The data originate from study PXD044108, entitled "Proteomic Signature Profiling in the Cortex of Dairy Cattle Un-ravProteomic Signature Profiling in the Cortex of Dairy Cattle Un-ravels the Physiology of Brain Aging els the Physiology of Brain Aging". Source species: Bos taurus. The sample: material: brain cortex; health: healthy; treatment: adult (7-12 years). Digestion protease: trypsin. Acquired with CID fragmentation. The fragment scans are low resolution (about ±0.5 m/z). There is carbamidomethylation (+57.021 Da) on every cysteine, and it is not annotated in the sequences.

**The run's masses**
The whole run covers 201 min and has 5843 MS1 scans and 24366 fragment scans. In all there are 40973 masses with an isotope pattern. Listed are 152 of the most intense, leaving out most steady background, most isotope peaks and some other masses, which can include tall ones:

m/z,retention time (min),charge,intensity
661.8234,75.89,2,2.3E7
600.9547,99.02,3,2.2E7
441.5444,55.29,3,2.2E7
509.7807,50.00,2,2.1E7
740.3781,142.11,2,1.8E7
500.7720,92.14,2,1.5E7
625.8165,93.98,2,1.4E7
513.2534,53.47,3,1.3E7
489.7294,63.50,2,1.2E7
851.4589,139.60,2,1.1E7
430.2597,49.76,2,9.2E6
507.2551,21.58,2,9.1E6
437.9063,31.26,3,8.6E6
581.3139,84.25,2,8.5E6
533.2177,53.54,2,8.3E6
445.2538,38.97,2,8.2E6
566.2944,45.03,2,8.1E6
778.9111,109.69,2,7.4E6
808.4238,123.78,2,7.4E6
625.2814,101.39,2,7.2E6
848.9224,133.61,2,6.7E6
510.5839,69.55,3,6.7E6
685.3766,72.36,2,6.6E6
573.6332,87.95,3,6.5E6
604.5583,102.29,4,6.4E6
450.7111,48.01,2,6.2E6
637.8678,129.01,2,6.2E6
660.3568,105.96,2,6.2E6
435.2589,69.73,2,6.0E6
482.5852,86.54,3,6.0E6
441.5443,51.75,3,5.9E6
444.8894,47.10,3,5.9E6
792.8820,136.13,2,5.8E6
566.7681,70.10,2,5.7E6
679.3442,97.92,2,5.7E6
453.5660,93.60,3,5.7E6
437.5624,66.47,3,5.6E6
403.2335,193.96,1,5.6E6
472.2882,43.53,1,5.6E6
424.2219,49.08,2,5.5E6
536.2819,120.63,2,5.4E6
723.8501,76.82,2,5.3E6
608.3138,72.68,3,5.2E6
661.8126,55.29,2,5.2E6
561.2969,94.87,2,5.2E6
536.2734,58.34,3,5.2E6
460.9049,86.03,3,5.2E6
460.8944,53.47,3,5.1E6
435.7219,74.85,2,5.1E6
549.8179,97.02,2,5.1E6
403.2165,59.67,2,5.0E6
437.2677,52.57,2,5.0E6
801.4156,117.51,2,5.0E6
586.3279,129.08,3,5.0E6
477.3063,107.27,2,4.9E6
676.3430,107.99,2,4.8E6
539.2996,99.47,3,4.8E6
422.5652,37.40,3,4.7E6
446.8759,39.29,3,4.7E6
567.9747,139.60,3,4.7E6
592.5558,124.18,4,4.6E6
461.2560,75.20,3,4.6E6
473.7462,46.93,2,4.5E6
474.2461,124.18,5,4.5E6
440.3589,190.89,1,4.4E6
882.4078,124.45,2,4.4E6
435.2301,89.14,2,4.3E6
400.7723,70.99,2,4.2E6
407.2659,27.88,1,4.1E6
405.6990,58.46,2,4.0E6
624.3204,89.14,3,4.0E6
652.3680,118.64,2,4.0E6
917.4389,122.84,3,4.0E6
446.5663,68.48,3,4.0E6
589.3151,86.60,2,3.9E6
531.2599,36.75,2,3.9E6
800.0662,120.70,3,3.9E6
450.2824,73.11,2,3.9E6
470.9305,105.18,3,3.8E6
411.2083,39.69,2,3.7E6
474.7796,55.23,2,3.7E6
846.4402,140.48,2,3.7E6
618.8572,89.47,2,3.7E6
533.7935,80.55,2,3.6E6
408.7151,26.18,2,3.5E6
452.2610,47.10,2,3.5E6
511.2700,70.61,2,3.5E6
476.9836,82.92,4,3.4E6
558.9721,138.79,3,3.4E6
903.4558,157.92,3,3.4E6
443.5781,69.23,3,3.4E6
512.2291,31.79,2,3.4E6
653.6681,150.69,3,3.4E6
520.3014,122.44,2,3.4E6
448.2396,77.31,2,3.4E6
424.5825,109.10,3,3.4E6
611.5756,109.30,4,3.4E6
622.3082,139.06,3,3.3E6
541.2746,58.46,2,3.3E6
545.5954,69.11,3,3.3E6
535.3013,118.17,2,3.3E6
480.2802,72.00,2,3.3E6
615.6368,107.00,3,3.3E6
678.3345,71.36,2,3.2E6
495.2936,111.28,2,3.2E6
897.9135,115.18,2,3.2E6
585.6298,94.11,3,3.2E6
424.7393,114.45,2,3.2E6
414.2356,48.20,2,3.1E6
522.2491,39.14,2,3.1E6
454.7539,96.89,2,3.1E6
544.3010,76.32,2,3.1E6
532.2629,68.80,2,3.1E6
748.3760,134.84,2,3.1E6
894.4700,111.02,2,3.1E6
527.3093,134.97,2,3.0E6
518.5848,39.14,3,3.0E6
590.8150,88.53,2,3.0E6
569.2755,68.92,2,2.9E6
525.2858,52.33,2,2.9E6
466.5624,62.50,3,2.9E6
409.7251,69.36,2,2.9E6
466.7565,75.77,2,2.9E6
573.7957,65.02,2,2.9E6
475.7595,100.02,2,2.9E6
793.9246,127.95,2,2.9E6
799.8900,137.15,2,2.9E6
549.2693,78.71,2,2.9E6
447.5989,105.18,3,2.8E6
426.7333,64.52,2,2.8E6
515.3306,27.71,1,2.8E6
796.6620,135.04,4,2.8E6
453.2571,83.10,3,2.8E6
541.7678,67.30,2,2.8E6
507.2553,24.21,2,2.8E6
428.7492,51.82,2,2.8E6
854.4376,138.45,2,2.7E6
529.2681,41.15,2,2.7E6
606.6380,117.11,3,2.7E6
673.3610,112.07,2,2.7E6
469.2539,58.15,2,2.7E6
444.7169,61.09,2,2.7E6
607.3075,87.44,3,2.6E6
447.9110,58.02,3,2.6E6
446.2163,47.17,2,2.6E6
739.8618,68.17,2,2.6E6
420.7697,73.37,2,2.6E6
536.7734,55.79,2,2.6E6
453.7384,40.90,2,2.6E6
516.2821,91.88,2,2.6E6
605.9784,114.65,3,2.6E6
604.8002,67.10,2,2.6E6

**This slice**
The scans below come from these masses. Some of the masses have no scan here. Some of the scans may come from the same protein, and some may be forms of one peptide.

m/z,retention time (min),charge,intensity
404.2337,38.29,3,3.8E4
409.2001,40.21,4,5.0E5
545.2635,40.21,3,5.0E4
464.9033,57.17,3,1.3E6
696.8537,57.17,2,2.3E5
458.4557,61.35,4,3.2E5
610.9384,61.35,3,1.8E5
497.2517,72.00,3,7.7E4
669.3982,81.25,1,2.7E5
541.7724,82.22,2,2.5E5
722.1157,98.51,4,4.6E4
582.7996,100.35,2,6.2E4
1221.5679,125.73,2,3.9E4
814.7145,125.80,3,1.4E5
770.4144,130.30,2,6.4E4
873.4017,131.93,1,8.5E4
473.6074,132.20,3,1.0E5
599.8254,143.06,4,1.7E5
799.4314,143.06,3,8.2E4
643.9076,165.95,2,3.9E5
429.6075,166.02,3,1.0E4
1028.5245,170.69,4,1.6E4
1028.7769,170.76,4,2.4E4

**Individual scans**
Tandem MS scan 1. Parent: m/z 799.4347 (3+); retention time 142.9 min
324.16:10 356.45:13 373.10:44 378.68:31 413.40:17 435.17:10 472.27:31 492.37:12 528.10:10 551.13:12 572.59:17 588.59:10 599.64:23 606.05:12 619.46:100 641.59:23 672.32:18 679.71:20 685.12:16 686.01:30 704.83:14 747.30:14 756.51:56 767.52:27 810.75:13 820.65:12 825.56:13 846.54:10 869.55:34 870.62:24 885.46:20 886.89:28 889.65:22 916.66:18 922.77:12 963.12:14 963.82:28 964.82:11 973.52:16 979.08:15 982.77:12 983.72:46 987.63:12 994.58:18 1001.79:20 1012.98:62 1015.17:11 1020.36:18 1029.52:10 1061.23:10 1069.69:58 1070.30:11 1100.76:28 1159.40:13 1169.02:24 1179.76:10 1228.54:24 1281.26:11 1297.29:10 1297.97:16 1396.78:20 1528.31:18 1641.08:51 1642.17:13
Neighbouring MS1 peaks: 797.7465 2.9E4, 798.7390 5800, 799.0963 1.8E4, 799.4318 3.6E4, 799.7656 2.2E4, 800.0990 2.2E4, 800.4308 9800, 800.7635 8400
Interpretation: LREEEGTWVQVSLLHFVPTR
Reliability: very high, 99%
Alternatives: none found
Source protein: Myelin associated glycoprotein (MAG, A0AAA9TU91)
Ions assigned:
- y3, 373.10
- y6^2+, 378.68
- y4, 472.27
- b9^2+, 551.13
- b10-H2O^2+, 606.05
- y5, 619.46
- y6, 756.51
- y7, 869.55
- b15^2+, 889.65
- b16^2+, 963.12
- a8, 973.52
- y8, 982.77
- b17^2+, 1012.98
- b18^2+, 1061.23
- y9, 1069.69
- b9, 1100.76
- b10, 1228.54
- b12-H2O, 1396.78
- b14, 1641.08
- b14 isotope, 1642.17

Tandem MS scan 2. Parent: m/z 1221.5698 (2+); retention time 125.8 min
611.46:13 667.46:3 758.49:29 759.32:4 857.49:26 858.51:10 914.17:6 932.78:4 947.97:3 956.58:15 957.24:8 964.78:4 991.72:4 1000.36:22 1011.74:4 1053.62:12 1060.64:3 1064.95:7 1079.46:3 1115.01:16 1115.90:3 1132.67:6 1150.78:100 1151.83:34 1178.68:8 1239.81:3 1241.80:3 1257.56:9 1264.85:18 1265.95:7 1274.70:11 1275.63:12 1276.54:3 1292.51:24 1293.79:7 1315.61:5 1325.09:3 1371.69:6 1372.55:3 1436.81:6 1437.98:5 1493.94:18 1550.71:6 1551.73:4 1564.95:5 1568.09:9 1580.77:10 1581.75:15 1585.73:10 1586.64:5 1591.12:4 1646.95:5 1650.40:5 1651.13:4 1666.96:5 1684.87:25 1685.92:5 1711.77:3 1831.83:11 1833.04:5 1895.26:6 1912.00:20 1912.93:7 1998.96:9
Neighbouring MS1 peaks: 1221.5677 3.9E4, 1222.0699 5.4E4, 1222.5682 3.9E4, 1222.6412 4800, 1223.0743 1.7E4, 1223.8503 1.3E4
Interpretation: NVTESPSFSGGDNPPVVFSSDFR
Reliability: very high, 99%
Alternatives: none found
Source protein: Myelin associated glycoprotein (MAG, A0AAA9TU91)
Ions assigned:
- y5, 611.46
- y6, 758.49
- y6 isotope, 759.32
- y7, 857.49
- y7 isotope, 858.51
- y8, 956.58
- y19^2+, 1000.36
- y9, 1053.62
- y21^2+, 1115.01
- y10-H2O, 1132.67
- y10, 1150.78
- y10 isotope, 1151.83
- b12, 1178.68
- y11, 1264.85
- y11 isotope, 1265.95
- b13-H2O, 1274.70
- b13-NH3, 1275.63
- b13-NH3 isotope, 1276.54
- b13, 1292.51
- b14-H2O, 1371.69
- y13, 1436.81
- y13 isotope, 1437.98
- y14, 1493.94
- y15, 1580.77
- b16, 1585.73
- b16 isotope, 1586.64
- b17-H2O, 1666.96
- b17, 1684.87
- b17 isotope, 1685.92
- b18, 1831.83
- y18, 1912.00
- y18 isotope, 1912.93
- y19, 1998.96

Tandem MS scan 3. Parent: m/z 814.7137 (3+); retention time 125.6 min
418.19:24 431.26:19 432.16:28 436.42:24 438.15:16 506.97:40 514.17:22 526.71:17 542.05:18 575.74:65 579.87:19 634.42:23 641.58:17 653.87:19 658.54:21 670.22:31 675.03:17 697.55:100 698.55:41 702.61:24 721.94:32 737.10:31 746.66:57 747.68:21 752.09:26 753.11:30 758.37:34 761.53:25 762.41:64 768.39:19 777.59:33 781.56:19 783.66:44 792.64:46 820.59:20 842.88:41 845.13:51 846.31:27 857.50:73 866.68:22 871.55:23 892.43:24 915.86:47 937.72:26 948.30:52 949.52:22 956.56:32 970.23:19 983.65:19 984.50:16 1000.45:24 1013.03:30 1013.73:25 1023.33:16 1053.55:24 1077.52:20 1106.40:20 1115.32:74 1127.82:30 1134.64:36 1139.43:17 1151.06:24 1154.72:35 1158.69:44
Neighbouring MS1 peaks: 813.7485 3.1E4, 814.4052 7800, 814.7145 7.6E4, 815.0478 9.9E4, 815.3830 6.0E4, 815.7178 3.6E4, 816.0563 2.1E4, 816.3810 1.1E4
Same neutral mass as scan 2, in a different charge state and at about the same time. Shared peaks include scan 2's y6, y7, y8, y9, y19^2+ and y21^2+.
Interpretation: NVTESPSFSGGDNPPVVFSSDFR
Reliability: high, 90%
Alternatives: none found
Source protein: Myelin associated glycoprotein (MAG, A0AAA9TU91)
Ions assigned:
- b5-NH3, 514.17
- y6, 758.37
- b17^2+, 842.88
- y7, 857.50
- y8, 956.56
- y19^2+, 1000.45
- y9, 1053.55
- y21^2+, 1115.32
- b22^2+, 1134.64

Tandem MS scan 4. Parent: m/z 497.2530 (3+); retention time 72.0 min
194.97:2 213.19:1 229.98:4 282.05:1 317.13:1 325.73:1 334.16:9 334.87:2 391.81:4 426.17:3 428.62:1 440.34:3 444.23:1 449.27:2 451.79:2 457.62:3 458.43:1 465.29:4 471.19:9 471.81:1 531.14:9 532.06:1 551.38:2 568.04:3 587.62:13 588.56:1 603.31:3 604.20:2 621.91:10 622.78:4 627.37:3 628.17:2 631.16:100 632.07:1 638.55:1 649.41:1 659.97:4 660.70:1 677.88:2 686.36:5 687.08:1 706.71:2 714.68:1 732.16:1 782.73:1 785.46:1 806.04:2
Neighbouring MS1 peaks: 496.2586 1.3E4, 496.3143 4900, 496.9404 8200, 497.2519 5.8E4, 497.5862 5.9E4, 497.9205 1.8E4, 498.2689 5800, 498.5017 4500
Interpretation: TQSIYDDLKNHR
Reliability: very high, 99%
Alternatives: none found
Source protein: Amino acid transporter (SLC1A2, A0AAA9TV02)
Ions assigned:
- b2, 229.98
- y5^2+, 334.16
- y6^2+, 391.81
- y3, 426.17
- y7-H2O^2+, 440.34
- y8^2+, 531.14
- y9^2+, 587.62
- y10-H2O^2+, 621.91
- y10^2+, 631.16

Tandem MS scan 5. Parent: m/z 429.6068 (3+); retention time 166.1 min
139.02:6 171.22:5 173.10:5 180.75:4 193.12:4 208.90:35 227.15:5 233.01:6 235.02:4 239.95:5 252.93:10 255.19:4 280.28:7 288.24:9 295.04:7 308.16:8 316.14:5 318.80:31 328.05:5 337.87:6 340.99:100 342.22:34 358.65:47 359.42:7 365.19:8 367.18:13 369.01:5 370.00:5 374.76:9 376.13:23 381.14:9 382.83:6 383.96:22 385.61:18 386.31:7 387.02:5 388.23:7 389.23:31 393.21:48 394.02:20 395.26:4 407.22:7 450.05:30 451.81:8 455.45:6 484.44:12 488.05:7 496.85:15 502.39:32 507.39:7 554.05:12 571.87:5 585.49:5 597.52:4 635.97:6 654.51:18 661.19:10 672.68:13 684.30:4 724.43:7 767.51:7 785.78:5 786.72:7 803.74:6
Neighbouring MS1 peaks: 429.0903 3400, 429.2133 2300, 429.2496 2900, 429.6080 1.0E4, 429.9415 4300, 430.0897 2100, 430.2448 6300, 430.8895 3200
Interpretation: SGLLLTSILTLR
Reliability: very high, 99%
Alternatives: none found
Source protein: Myelin associated glycoprotein (MAG, A0AAA9TU91)
Ions assigned:
- y2, 288.24
- y3, 389.23
- b8^2+, 393.21
- b9^2+, 450.05
- b5, 484.44
- y4, 502.39
- b6, 585.49
- y5-H2O, 597.52
- b7-H2O, 654.51
- b7, 672.68

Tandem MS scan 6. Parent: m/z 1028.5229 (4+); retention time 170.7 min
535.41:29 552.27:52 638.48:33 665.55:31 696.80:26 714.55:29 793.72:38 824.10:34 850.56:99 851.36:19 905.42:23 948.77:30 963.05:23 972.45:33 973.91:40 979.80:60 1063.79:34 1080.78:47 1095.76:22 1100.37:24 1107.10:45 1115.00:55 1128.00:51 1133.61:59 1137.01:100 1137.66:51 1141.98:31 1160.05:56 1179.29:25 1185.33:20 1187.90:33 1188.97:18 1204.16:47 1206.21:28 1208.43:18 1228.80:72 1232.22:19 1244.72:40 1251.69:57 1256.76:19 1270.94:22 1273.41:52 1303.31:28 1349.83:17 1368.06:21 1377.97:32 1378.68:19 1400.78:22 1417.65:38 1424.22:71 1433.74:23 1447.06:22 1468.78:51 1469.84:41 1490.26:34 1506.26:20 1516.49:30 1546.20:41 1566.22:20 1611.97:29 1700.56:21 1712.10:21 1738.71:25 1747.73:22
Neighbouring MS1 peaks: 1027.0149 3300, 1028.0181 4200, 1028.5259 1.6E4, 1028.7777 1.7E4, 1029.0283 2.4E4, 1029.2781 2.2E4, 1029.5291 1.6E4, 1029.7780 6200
Interpretation: NGSITQIPILTMPNDDITHPIPDLTGYITEGQIYVDR
Reliability: high, 90%
Alternatives: none found
Source protein: V-type proton ATPase subunit B, brain isoform (ATP6V1B2, P31408)
Ions assigned:
- y4-NH3, 535.41
- y4, 552.27
- y5, 665.55
- b7, 714.55
- y6, 793.72
- y7, 850.56
- y7 isotope, 851.36
- b18^2+, 963.05
- y8, 979.80
- y9, 1080.78
- y30^3+, 1133.61
- b21^2+, 1137.01
- b22^2+, 1185.33
- b25^2+ or b13-NH3, 1349.83
- b26^2+, 1378.68
- b28^2+, 1516.49

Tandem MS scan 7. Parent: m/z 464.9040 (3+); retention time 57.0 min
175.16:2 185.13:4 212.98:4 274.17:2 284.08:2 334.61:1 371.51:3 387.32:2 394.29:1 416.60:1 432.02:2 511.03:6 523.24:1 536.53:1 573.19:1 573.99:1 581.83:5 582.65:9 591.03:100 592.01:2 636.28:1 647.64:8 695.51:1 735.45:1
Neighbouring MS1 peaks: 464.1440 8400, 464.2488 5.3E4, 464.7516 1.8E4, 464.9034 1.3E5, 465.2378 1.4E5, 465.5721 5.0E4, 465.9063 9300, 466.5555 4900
Interpretation: VICTSHNLYGTK
Reliability: very high, 99%
Alternatives: none found
Source protein: Myelin associated glycoprotein (MAG, A0AAA9TU91)
Ions assigned:
- a2, 185.13
- b2, 212.98
- y9^2+, 511.03
- y10-H2O^2+, 581.83
- y10-NH3^2+, 582.65
- y10^2+, 591.03
- y11^2+, 647.64

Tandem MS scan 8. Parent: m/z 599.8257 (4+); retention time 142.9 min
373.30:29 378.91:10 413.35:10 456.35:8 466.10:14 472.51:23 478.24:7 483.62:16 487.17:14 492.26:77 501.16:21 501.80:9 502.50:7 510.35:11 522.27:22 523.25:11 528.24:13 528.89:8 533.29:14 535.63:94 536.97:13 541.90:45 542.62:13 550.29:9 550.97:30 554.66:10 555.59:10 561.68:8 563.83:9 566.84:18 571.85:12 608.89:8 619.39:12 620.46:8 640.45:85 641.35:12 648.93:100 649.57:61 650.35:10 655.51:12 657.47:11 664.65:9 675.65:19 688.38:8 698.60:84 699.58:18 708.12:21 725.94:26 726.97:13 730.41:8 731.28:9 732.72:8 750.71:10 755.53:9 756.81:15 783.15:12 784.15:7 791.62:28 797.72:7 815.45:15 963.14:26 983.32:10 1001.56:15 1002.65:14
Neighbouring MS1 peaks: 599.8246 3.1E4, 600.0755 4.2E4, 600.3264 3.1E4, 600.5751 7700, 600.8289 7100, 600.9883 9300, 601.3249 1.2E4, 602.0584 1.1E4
The same neutral mass as scan 1, at another charge and at about the same time. The peaks in common include that scan's b9^2+, b16^2+, y3, y4, y5 and y6^2+.
Interpretation: LREEEGTWVQVSLLHFVPTR
Reliability: very high, 99%
Alternatives: none found
Source protein: Myelin associated glycoprotein (MAG, A0AAA9TU91)
Ions assigned:
- y3, 373.30
- y6^2+, 378.91
- y4, 472.51
- b4-H2O, 510.35
- y9^2+, 535.63
- b9^2+, 550.97
- y5, 619.39
- y11^2+, 648.93
- b5, 657.47
- b11^2+, 664.65
- y12^2+, 698.60
- b12^2+ or b18^3+, 708.12
- y13^2+, 791.62
- b7, 815.45
- b16^2+, 963.14
- b8, 1001.56

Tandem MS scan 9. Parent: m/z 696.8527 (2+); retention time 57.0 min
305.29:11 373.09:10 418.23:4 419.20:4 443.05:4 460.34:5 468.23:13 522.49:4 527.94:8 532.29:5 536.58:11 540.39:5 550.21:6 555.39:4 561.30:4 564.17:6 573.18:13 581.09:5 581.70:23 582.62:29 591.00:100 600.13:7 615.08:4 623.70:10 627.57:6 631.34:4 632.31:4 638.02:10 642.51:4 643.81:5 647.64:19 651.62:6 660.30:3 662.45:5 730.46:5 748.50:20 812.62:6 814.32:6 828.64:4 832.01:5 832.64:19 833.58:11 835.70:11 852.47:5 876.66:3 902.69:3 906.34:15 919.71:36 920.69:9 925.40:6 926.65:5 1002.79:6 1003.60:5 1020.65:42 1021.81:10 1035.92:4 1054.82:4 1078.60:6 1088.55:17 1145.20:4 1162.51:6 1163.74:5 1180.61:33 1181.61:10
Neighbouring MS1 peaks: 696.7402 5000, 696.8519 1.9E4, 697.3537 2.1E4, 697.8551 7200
Interpretation: VICTSHNLYGTK
Reliability: very high, 99%
Alternatives: none found
Source protein: Myelin associated glycoprotein (MAG, A0AAA9TU91)
Ions assigned:
- y3, 305.29
- b3, 373.09
- y8^2+, 460.34
- y4, 468.23
- b5, 561.30
- y5 or y10-H2O^2+, 581.70
- y10^2+, 591.00
- y11^2+, 647.64
- b7, 812.62
- y7, 832.64
- y7 isotope, 833.58
- y8, 919.71
- y8 isotope, 920.69
- y9, 1020.65
- y9 isotope, 1021.81
- b9, 1088.55
- y10, 1180.61
- y10 isotope, 1181.61

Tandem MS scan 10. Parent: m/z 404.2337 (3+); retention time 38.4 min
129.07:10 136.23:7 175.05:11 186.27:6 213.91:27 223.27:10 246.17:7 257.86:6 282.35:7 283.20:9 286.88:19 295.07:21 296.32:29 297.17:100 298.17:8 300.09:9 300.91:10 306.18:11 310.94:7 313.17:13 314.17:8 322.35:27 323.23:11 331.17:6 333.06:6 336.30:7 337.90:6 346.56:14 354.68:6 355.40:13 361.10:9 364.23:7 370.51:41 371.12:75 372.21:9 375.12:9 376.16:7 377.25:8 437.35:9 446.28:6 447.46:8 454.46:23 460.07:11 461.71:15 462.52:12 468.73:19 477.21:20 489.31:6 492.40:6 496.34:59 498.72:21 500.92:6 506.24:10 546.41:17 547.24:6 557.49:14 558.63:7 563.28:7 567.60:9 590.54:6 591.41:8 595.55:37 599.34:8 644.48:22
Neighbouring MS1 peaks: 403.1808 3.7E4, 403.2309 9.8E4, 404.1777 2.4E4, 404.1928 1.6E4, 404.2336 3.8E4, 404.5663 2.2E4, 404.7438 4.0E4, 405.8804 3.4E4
Interpretation: KEPVISSVHSK
Reliability: high, 95%
Alternatives: none found
Source protein: P2X purinoceptor (P2RX7, F1MVZ6)
Ions assigned:
- b3, 355.40
- y7-H2O^2+, 370.51
- b4, 454.46
- y5, 557.49
- b5, 567.60
- y6, 644.48

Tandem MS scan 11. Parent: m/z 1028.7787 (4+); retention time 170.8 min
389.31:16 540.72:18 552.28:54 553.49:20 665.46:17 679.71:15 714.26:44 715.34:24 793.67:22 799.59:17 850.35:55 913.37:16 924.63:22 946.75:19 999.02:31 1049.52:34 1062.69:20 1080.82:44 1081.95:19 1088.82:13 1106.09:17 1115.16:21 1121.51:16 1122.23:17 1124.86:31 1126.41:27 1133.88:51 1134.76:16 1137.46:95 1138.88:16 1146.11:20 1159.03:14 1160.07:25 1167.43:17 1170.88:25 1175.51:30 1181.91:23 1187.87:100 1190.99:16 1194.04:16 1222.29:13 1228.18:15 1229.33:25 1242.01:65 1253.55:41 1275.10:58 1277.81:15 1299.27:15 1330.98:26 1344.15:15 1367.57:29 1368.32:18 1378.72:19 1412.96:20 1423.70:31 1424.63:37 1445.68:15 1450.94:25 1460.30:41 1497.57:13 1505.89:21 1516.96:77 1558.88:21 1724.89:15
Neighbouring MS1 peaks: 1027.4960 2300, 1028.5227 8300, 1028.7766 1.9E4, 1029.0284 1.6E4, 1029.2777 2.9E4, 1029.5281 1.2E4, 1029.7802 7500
Interpretation: NGSITQIPILTMPNDDITHPIPDLTGYITEGQIYVDR with an M+1 precursor
Reliability: low, 40%
Alternatives: N[+0.9840]GSITQIPILTMPNDDITHPIPDLTGYITEGQIYVDR, very low, 25%; NGSITQIPILTMPN[+0.9840]DDITHPIPDLTGYITEGQIYVDR, very low, 15%; another sequence or form, very low, 20%
Source protein: V-type proton ATPase subunit B, brain isoform (ATP6V1B2, P31408)
Ions assigned, taking the likeliest candidate:
- y3, 389.31
- y9^2+, 540.72
- y4, 552.28
- y5, 665.46
- b7, 714.26
- b7 isotope, 715.34
- y7, 850.35
- b9, 924.63
- b11-NH3, 1121.51
- b24^2+, 1299.27
- b27-H2O^2+, 1450.94
- y15-H2O, 1724.89

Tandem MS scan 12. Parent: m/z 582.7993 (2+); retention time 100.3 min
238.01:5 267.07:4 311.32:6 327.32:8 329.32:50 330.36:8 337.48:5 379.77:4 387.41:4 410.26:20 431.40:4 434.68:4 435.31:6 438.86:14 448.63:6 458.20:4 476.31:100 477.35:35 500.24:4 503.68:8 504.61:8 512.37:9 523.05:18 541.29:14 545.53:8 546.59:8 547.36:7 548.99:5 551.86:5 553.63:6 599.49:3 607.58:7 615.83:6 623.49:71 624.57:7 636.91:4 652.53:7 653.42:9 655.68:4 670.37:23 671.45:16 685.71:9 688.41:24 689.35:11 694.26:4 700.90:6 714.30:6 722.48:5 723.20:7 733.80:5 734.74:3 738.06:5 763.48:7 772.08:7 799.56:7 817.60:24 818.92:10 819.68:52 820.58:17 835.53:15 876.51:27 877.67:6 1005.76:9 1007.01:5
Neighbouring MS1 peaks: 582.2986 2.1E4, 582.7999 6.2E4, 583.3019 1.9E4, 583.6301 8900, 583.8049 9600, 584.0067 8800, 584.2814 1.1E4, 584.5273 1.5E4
Interpretation: no reliable match

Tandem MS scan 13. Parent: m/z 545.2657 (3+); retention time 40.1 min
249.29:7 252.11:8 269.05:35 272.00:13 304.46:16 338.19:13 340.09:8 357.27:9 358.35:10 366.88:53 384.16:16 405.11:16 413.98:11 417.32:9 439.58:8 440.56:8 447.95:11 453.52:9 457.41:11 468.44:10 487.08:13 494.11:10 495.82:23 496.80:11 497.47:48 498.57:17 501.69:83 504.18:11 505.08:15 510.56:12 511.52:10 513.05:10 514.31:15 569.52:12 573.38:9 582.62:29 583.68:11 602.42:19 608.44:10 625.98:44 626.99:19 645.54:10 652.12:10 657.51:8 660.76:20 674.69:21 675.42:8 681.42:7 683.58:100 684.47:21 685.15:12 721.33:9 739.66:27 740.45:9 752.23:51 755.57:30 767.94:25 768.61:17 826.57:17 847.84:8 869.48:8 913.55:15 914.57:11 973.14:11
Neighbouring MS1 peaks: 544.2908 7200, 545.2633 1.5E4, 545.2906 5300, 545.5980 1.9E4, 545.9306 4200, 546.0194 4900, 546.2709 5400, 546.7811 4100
Interpretation: MHDSHLSAEEPKPR
Reliability: very high, 99%
Alternatives: none found
Source protein: Amino acid transporter (SLC1A2, A0AAA9TV02)
Ions assigned:
- y4^2+, 249.29
- b2-NH3, 252.11
- b2, 269.05
- b3, 384.16
- y7^2+, 413.98
- y8^2+, 457.41
- y4, 497.47
- y4 isotope, 498.57
- y13^3+, 501.69
- b9^2+ or y9-H2O^2+, 505.08
- b10^2+, 569.52
- y10^2+, 582.62
- y5-H2O or b5, 608.44
- y11^2+, 625.98
- y12^2+, 683.58
- b6, 721.33
- y13^2+, 752.23
- y6, 755.57
- y7, 826.57
- y8, 913.55
- y8 isotope, 914.57

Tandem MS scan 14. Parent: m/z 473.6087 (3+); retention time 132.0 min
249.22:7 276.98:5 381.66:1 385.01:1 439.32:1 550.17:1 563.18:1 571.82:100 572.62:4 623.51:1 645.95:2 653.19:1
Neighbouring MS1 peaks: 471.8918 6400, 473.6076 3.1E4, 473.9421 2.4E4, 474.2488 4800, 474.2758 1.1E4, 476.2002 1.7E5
Interpretation: YLPGPLQDIFKK
Reliability: low, 40%
Alternatives: another sequence or form, low, 60%
Source protein: Complexin-1 (CPLX1, Q0IIL7), if the peptide is right
Ions assigned:
- a2, 249.22
- b2, 276.98
- y10^2+, 571.82

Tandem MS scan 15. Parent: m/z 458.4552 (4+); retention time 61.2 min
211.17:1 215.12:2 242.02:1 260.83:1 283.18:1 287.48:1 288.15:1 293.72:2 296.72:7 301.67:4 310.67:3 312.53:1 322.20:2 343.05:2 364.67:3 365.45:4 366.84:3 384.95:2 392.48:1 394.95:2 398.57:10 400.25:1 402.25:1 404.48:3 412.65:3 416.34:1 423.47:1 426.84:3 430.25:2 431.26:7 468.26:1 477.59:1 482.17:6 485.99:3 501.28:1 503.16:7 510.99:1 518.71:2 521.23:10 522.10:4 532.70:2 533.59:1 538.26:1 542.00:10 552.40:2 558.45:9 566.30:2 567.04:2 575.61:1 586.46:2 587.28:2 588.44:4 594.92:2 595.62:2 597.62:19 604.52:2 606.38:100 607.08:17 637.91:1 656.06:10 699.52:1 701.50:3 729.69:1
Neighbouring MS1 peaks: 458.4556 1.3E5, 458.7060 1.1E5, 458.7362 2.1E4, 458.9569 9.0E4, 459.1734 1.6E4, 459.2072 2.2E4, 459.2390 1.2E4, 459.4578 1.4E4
Interpretation: SADCSVEEEPWKHEK
Reliability: very high, 99%
Alternatives: none found
Source protein: Amino acid transporter (SLC1A2, A0AAA9TV02)
Ions assigned:
- b5-H2O, 503.16
- b5, 521.23
- b5 isotope, 522.10
- y8^2+, 542.00
- y13^3+, 558.45
- y9-H2O^2+ or y9-NH3^2+, 597.62
- y9^2+, 606.38
- y10^2+, 656.06

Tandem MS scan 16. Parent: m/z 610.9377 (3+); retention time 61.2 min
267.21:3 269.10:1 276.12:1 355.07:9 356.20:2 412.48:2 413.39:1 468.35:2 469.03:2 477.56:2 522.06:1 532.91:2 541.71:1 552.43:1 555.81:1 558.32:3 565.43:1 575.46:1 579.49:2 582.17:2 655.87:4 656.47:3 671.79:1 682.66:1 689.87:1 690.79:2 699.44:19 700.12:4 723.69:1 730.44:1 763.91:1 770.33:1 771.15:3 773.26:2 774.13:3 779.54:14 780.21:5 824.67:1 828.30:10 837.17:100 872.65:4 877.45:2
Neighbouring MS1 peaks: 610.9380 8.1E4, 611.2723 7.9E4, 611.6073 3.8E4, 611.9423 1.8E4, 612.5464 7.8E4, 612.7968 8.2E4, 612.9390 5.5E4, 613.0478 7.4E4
Interpretation: SADCSVEEEPWKHEK
Reliability: very high, 99%
Alternatives: none found
Source protein: Amino acid transporter (SLC1A2, A0AAA9TV02)
Ions assigned:
- y13^3+, 558.32
- y14^3+, 582.17
- y10^2+, 655.87
- y11^2+, 699.44
- y12^2+, 779.54
- y13-H2O^2+ or y13-NH3^2+, 828.30
- y13^2+, 837.17
- y14^2+, 872.65

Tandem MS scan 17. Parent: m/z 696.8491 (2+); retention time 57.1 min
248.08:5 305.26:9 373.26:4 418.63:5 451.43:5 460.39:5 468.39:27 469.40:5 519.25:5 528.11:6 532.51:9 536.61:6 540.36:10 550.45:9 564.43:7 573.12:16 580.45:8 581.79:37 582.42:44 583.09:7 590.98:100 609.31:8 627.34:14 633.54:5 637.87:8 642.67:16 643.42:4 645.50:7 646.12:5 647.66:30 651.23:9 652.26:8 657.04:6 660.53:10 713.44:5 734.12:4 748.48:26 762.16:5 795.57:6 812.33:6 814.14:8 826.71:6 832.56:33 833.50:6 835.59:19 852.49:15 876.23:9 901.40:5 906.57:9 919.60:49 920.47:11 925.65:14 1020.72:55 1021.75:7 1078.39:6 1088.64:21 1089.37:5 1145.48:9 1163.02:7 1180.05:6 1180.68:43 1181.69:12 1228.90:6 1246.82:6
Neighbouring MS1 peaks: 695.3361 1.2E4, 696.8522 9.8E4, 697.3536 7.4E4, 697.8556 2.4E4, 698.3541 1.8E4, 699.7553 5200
Same precursor as scan 9 and at about the same time. Recurring here: scan 9's y4, y7, y8, y8^2+, y9, y10, y10^2+ and y11^2+.
Interpretation: VICTSHNLYGTK
Reliability: very high, 99%
Alternatives: none found
Source protein: Myelin associated glycoprotein (MAG, A0AAA9TU91)
Ions assigned:
- y3, 305.26
- b3, 373.26
- y8^2+, 460.39
- y4, 468.39
- y4 isotope, 469.40
- y5-NH3, 564.43
- y10^2+, 590.98
- y11^2+, 647.66
- b7-NH3, 795.57
- y7, 832.56
- y7 isotope, 833.50
- y8, 919.60
- y8 isotope, 920.47
- b8, 925.65
- y9, 1020.72
- y9 isotope, 1021.75
- b9, 1088.64
- y10, 1180.68
- y10 isotope, 1181.69
- b11, 1246.82

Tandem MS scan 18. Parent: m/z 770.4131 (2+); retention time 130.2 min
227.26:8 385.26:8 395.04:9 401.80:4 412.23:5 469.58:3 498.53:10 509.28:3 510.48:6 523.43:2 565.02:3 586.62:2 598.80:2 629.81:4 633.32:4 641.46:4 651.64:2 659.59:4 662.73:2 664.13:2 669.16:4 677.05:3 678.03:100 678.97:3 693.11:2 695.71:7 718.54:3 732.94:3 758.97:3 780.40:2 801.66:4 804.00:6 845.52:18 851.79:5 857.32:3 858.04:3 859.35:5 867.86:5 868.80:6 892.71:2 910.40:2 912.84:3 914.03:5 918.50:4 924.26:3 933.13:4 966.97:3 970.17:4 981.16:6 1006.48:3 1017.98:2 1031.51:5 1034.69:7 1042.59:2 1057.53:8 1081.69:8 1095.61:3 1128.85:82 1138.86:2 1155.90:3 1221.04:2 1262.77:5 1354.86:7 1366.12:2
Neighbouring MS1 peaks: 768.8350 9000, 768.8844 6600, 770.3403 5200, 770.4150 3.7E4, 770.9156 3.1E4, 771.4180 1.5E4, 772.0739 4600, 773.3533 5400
Interpretation: ANPEPSVAFELPLR
Reliability: very high, 99%
Alternatives: none found
Source protein: Myelin associated glycoprotein (MAG, A0AAA9TU91)
Ions assigned:
- y3, 385.26
- b4-NH3, 395.04
- b4, 412.23
- y4, 498.53
- b5, 509.28
- y10^2+, 565.02
- y12^2+, 678.03
- y7, 845.52
- b10, 1042.59
- y10, 1128.85
- y12, 1354.86

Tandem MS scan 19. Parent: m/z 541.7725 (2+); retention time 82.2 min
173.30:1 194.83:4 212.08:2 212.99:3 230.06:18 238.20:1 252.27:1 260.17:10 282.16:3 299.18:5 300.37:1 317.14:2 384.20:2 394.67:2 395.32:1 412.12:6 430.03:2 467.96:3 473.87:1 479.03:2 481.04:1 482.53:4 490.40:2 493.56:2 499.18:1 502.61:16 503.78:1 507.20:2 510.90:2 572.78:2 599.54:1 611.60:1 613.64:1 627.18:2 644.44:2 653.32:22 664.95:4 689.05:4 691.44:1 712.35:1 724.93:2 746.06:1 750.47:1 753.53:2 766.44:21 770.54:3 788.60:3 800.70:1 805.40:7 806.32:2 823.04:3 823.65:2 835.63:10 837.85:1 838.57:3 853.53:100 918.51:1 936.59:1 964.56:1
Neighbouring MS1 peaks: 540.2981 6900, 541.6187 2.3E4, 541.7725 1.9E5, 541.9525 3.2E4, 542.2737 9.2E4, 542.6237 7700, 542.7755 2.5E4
Interpretation: TQSIYDDLK
Reliability: very high, 99%
Alternatives: none found
Source protein: Amino acid transporter (SLC1A2, A0AAA9TV02)
Ions assigned:
- b2-H2O, 212.08
- b2-NH3, 212.99
- b2, 230.06
- y2, 260.17
- b3-H2O, 299.18
- b3, 317.14
- b4-H2O, 412.12
- y5, 653.32
- y6, 766.44
- b7-H2O, 805.40
- y7, 853.53

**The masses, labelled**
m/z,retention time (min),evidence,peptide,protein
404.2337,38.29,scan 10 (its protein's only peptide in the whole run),KEPVISSVHSK,P2RX7 (rests on one peptide)
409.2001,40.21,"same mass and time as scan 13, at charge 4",MHDSHLSAEEPKPR,SLC1A2
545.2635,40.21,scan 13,MHDSHLSAEEPKPR,SLC1A2
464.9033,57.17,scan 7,VICTSHNLYGTK,MAG
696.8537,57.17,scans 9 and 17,VICTSHNLYGTK,MAG
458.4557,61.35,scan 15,SADCSVEEEPWKHEK,SLC1A2
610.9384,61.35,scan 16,SADCSVEEEPWKHEK,SLC1A2
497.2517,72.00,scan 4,TQSIYDDLKNHR,SLC1A2
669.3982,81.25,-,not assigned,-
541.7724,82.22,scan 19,TQSIYDDLK,SLC1A2
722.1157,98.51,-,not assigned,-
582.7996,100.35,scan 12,not assigned,-
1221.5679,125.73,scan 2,NVTESPSFSGGDNPPVVFSSDFR,MAG
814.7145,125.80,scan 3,NVTESPSFSGGDNPPVVFSSDFR,MAG
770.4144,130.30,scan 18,ANPEPSVAFELPLR,MAG
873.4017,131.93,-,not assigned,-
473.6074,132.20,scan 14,YLPGPLQDIFKK (only a guess),"CPLX1, if the peptide is right"
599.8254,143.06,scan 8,LREEEGTWVQVSLLHFVPTR,MAG
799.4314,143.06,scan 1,LREEEGTWVQVSLLHFVPTR,MAG
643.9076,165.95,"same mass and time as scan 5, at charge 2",SGLLLTSILTLR,MAG
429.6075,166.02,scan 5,SGLLLTSILTLR,MAG
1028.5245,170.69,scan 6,NGSITQIPILTMPNDDITHPIPDLTGYITEGQIYVDR,ATP6V1B2
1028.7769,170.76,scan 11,NGSITQIPILTMPNDDITHPIPDLTGYITEGQIYVDR with an M+1 precursor (modification uncertain),ATP6V1B2

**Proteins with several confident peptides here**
- Scans 1, 2, 3, 5, 7, 8, 9, 17 and 18: 5 peptides of Myelin associated glycoprotein (MAG, A0AAA9TU91). These scans cover residues 189-208, 436-449, 466-477, 486-497 and 541-563 of its 626 residues.
- Scans 4, 13, 15, 16 and 19: 4 peptides of Amino acid transporter (SLC1A2, A0AAA9TV02). These scans cover residues 18-31, 519-530 and 560-574 of its 574 residues.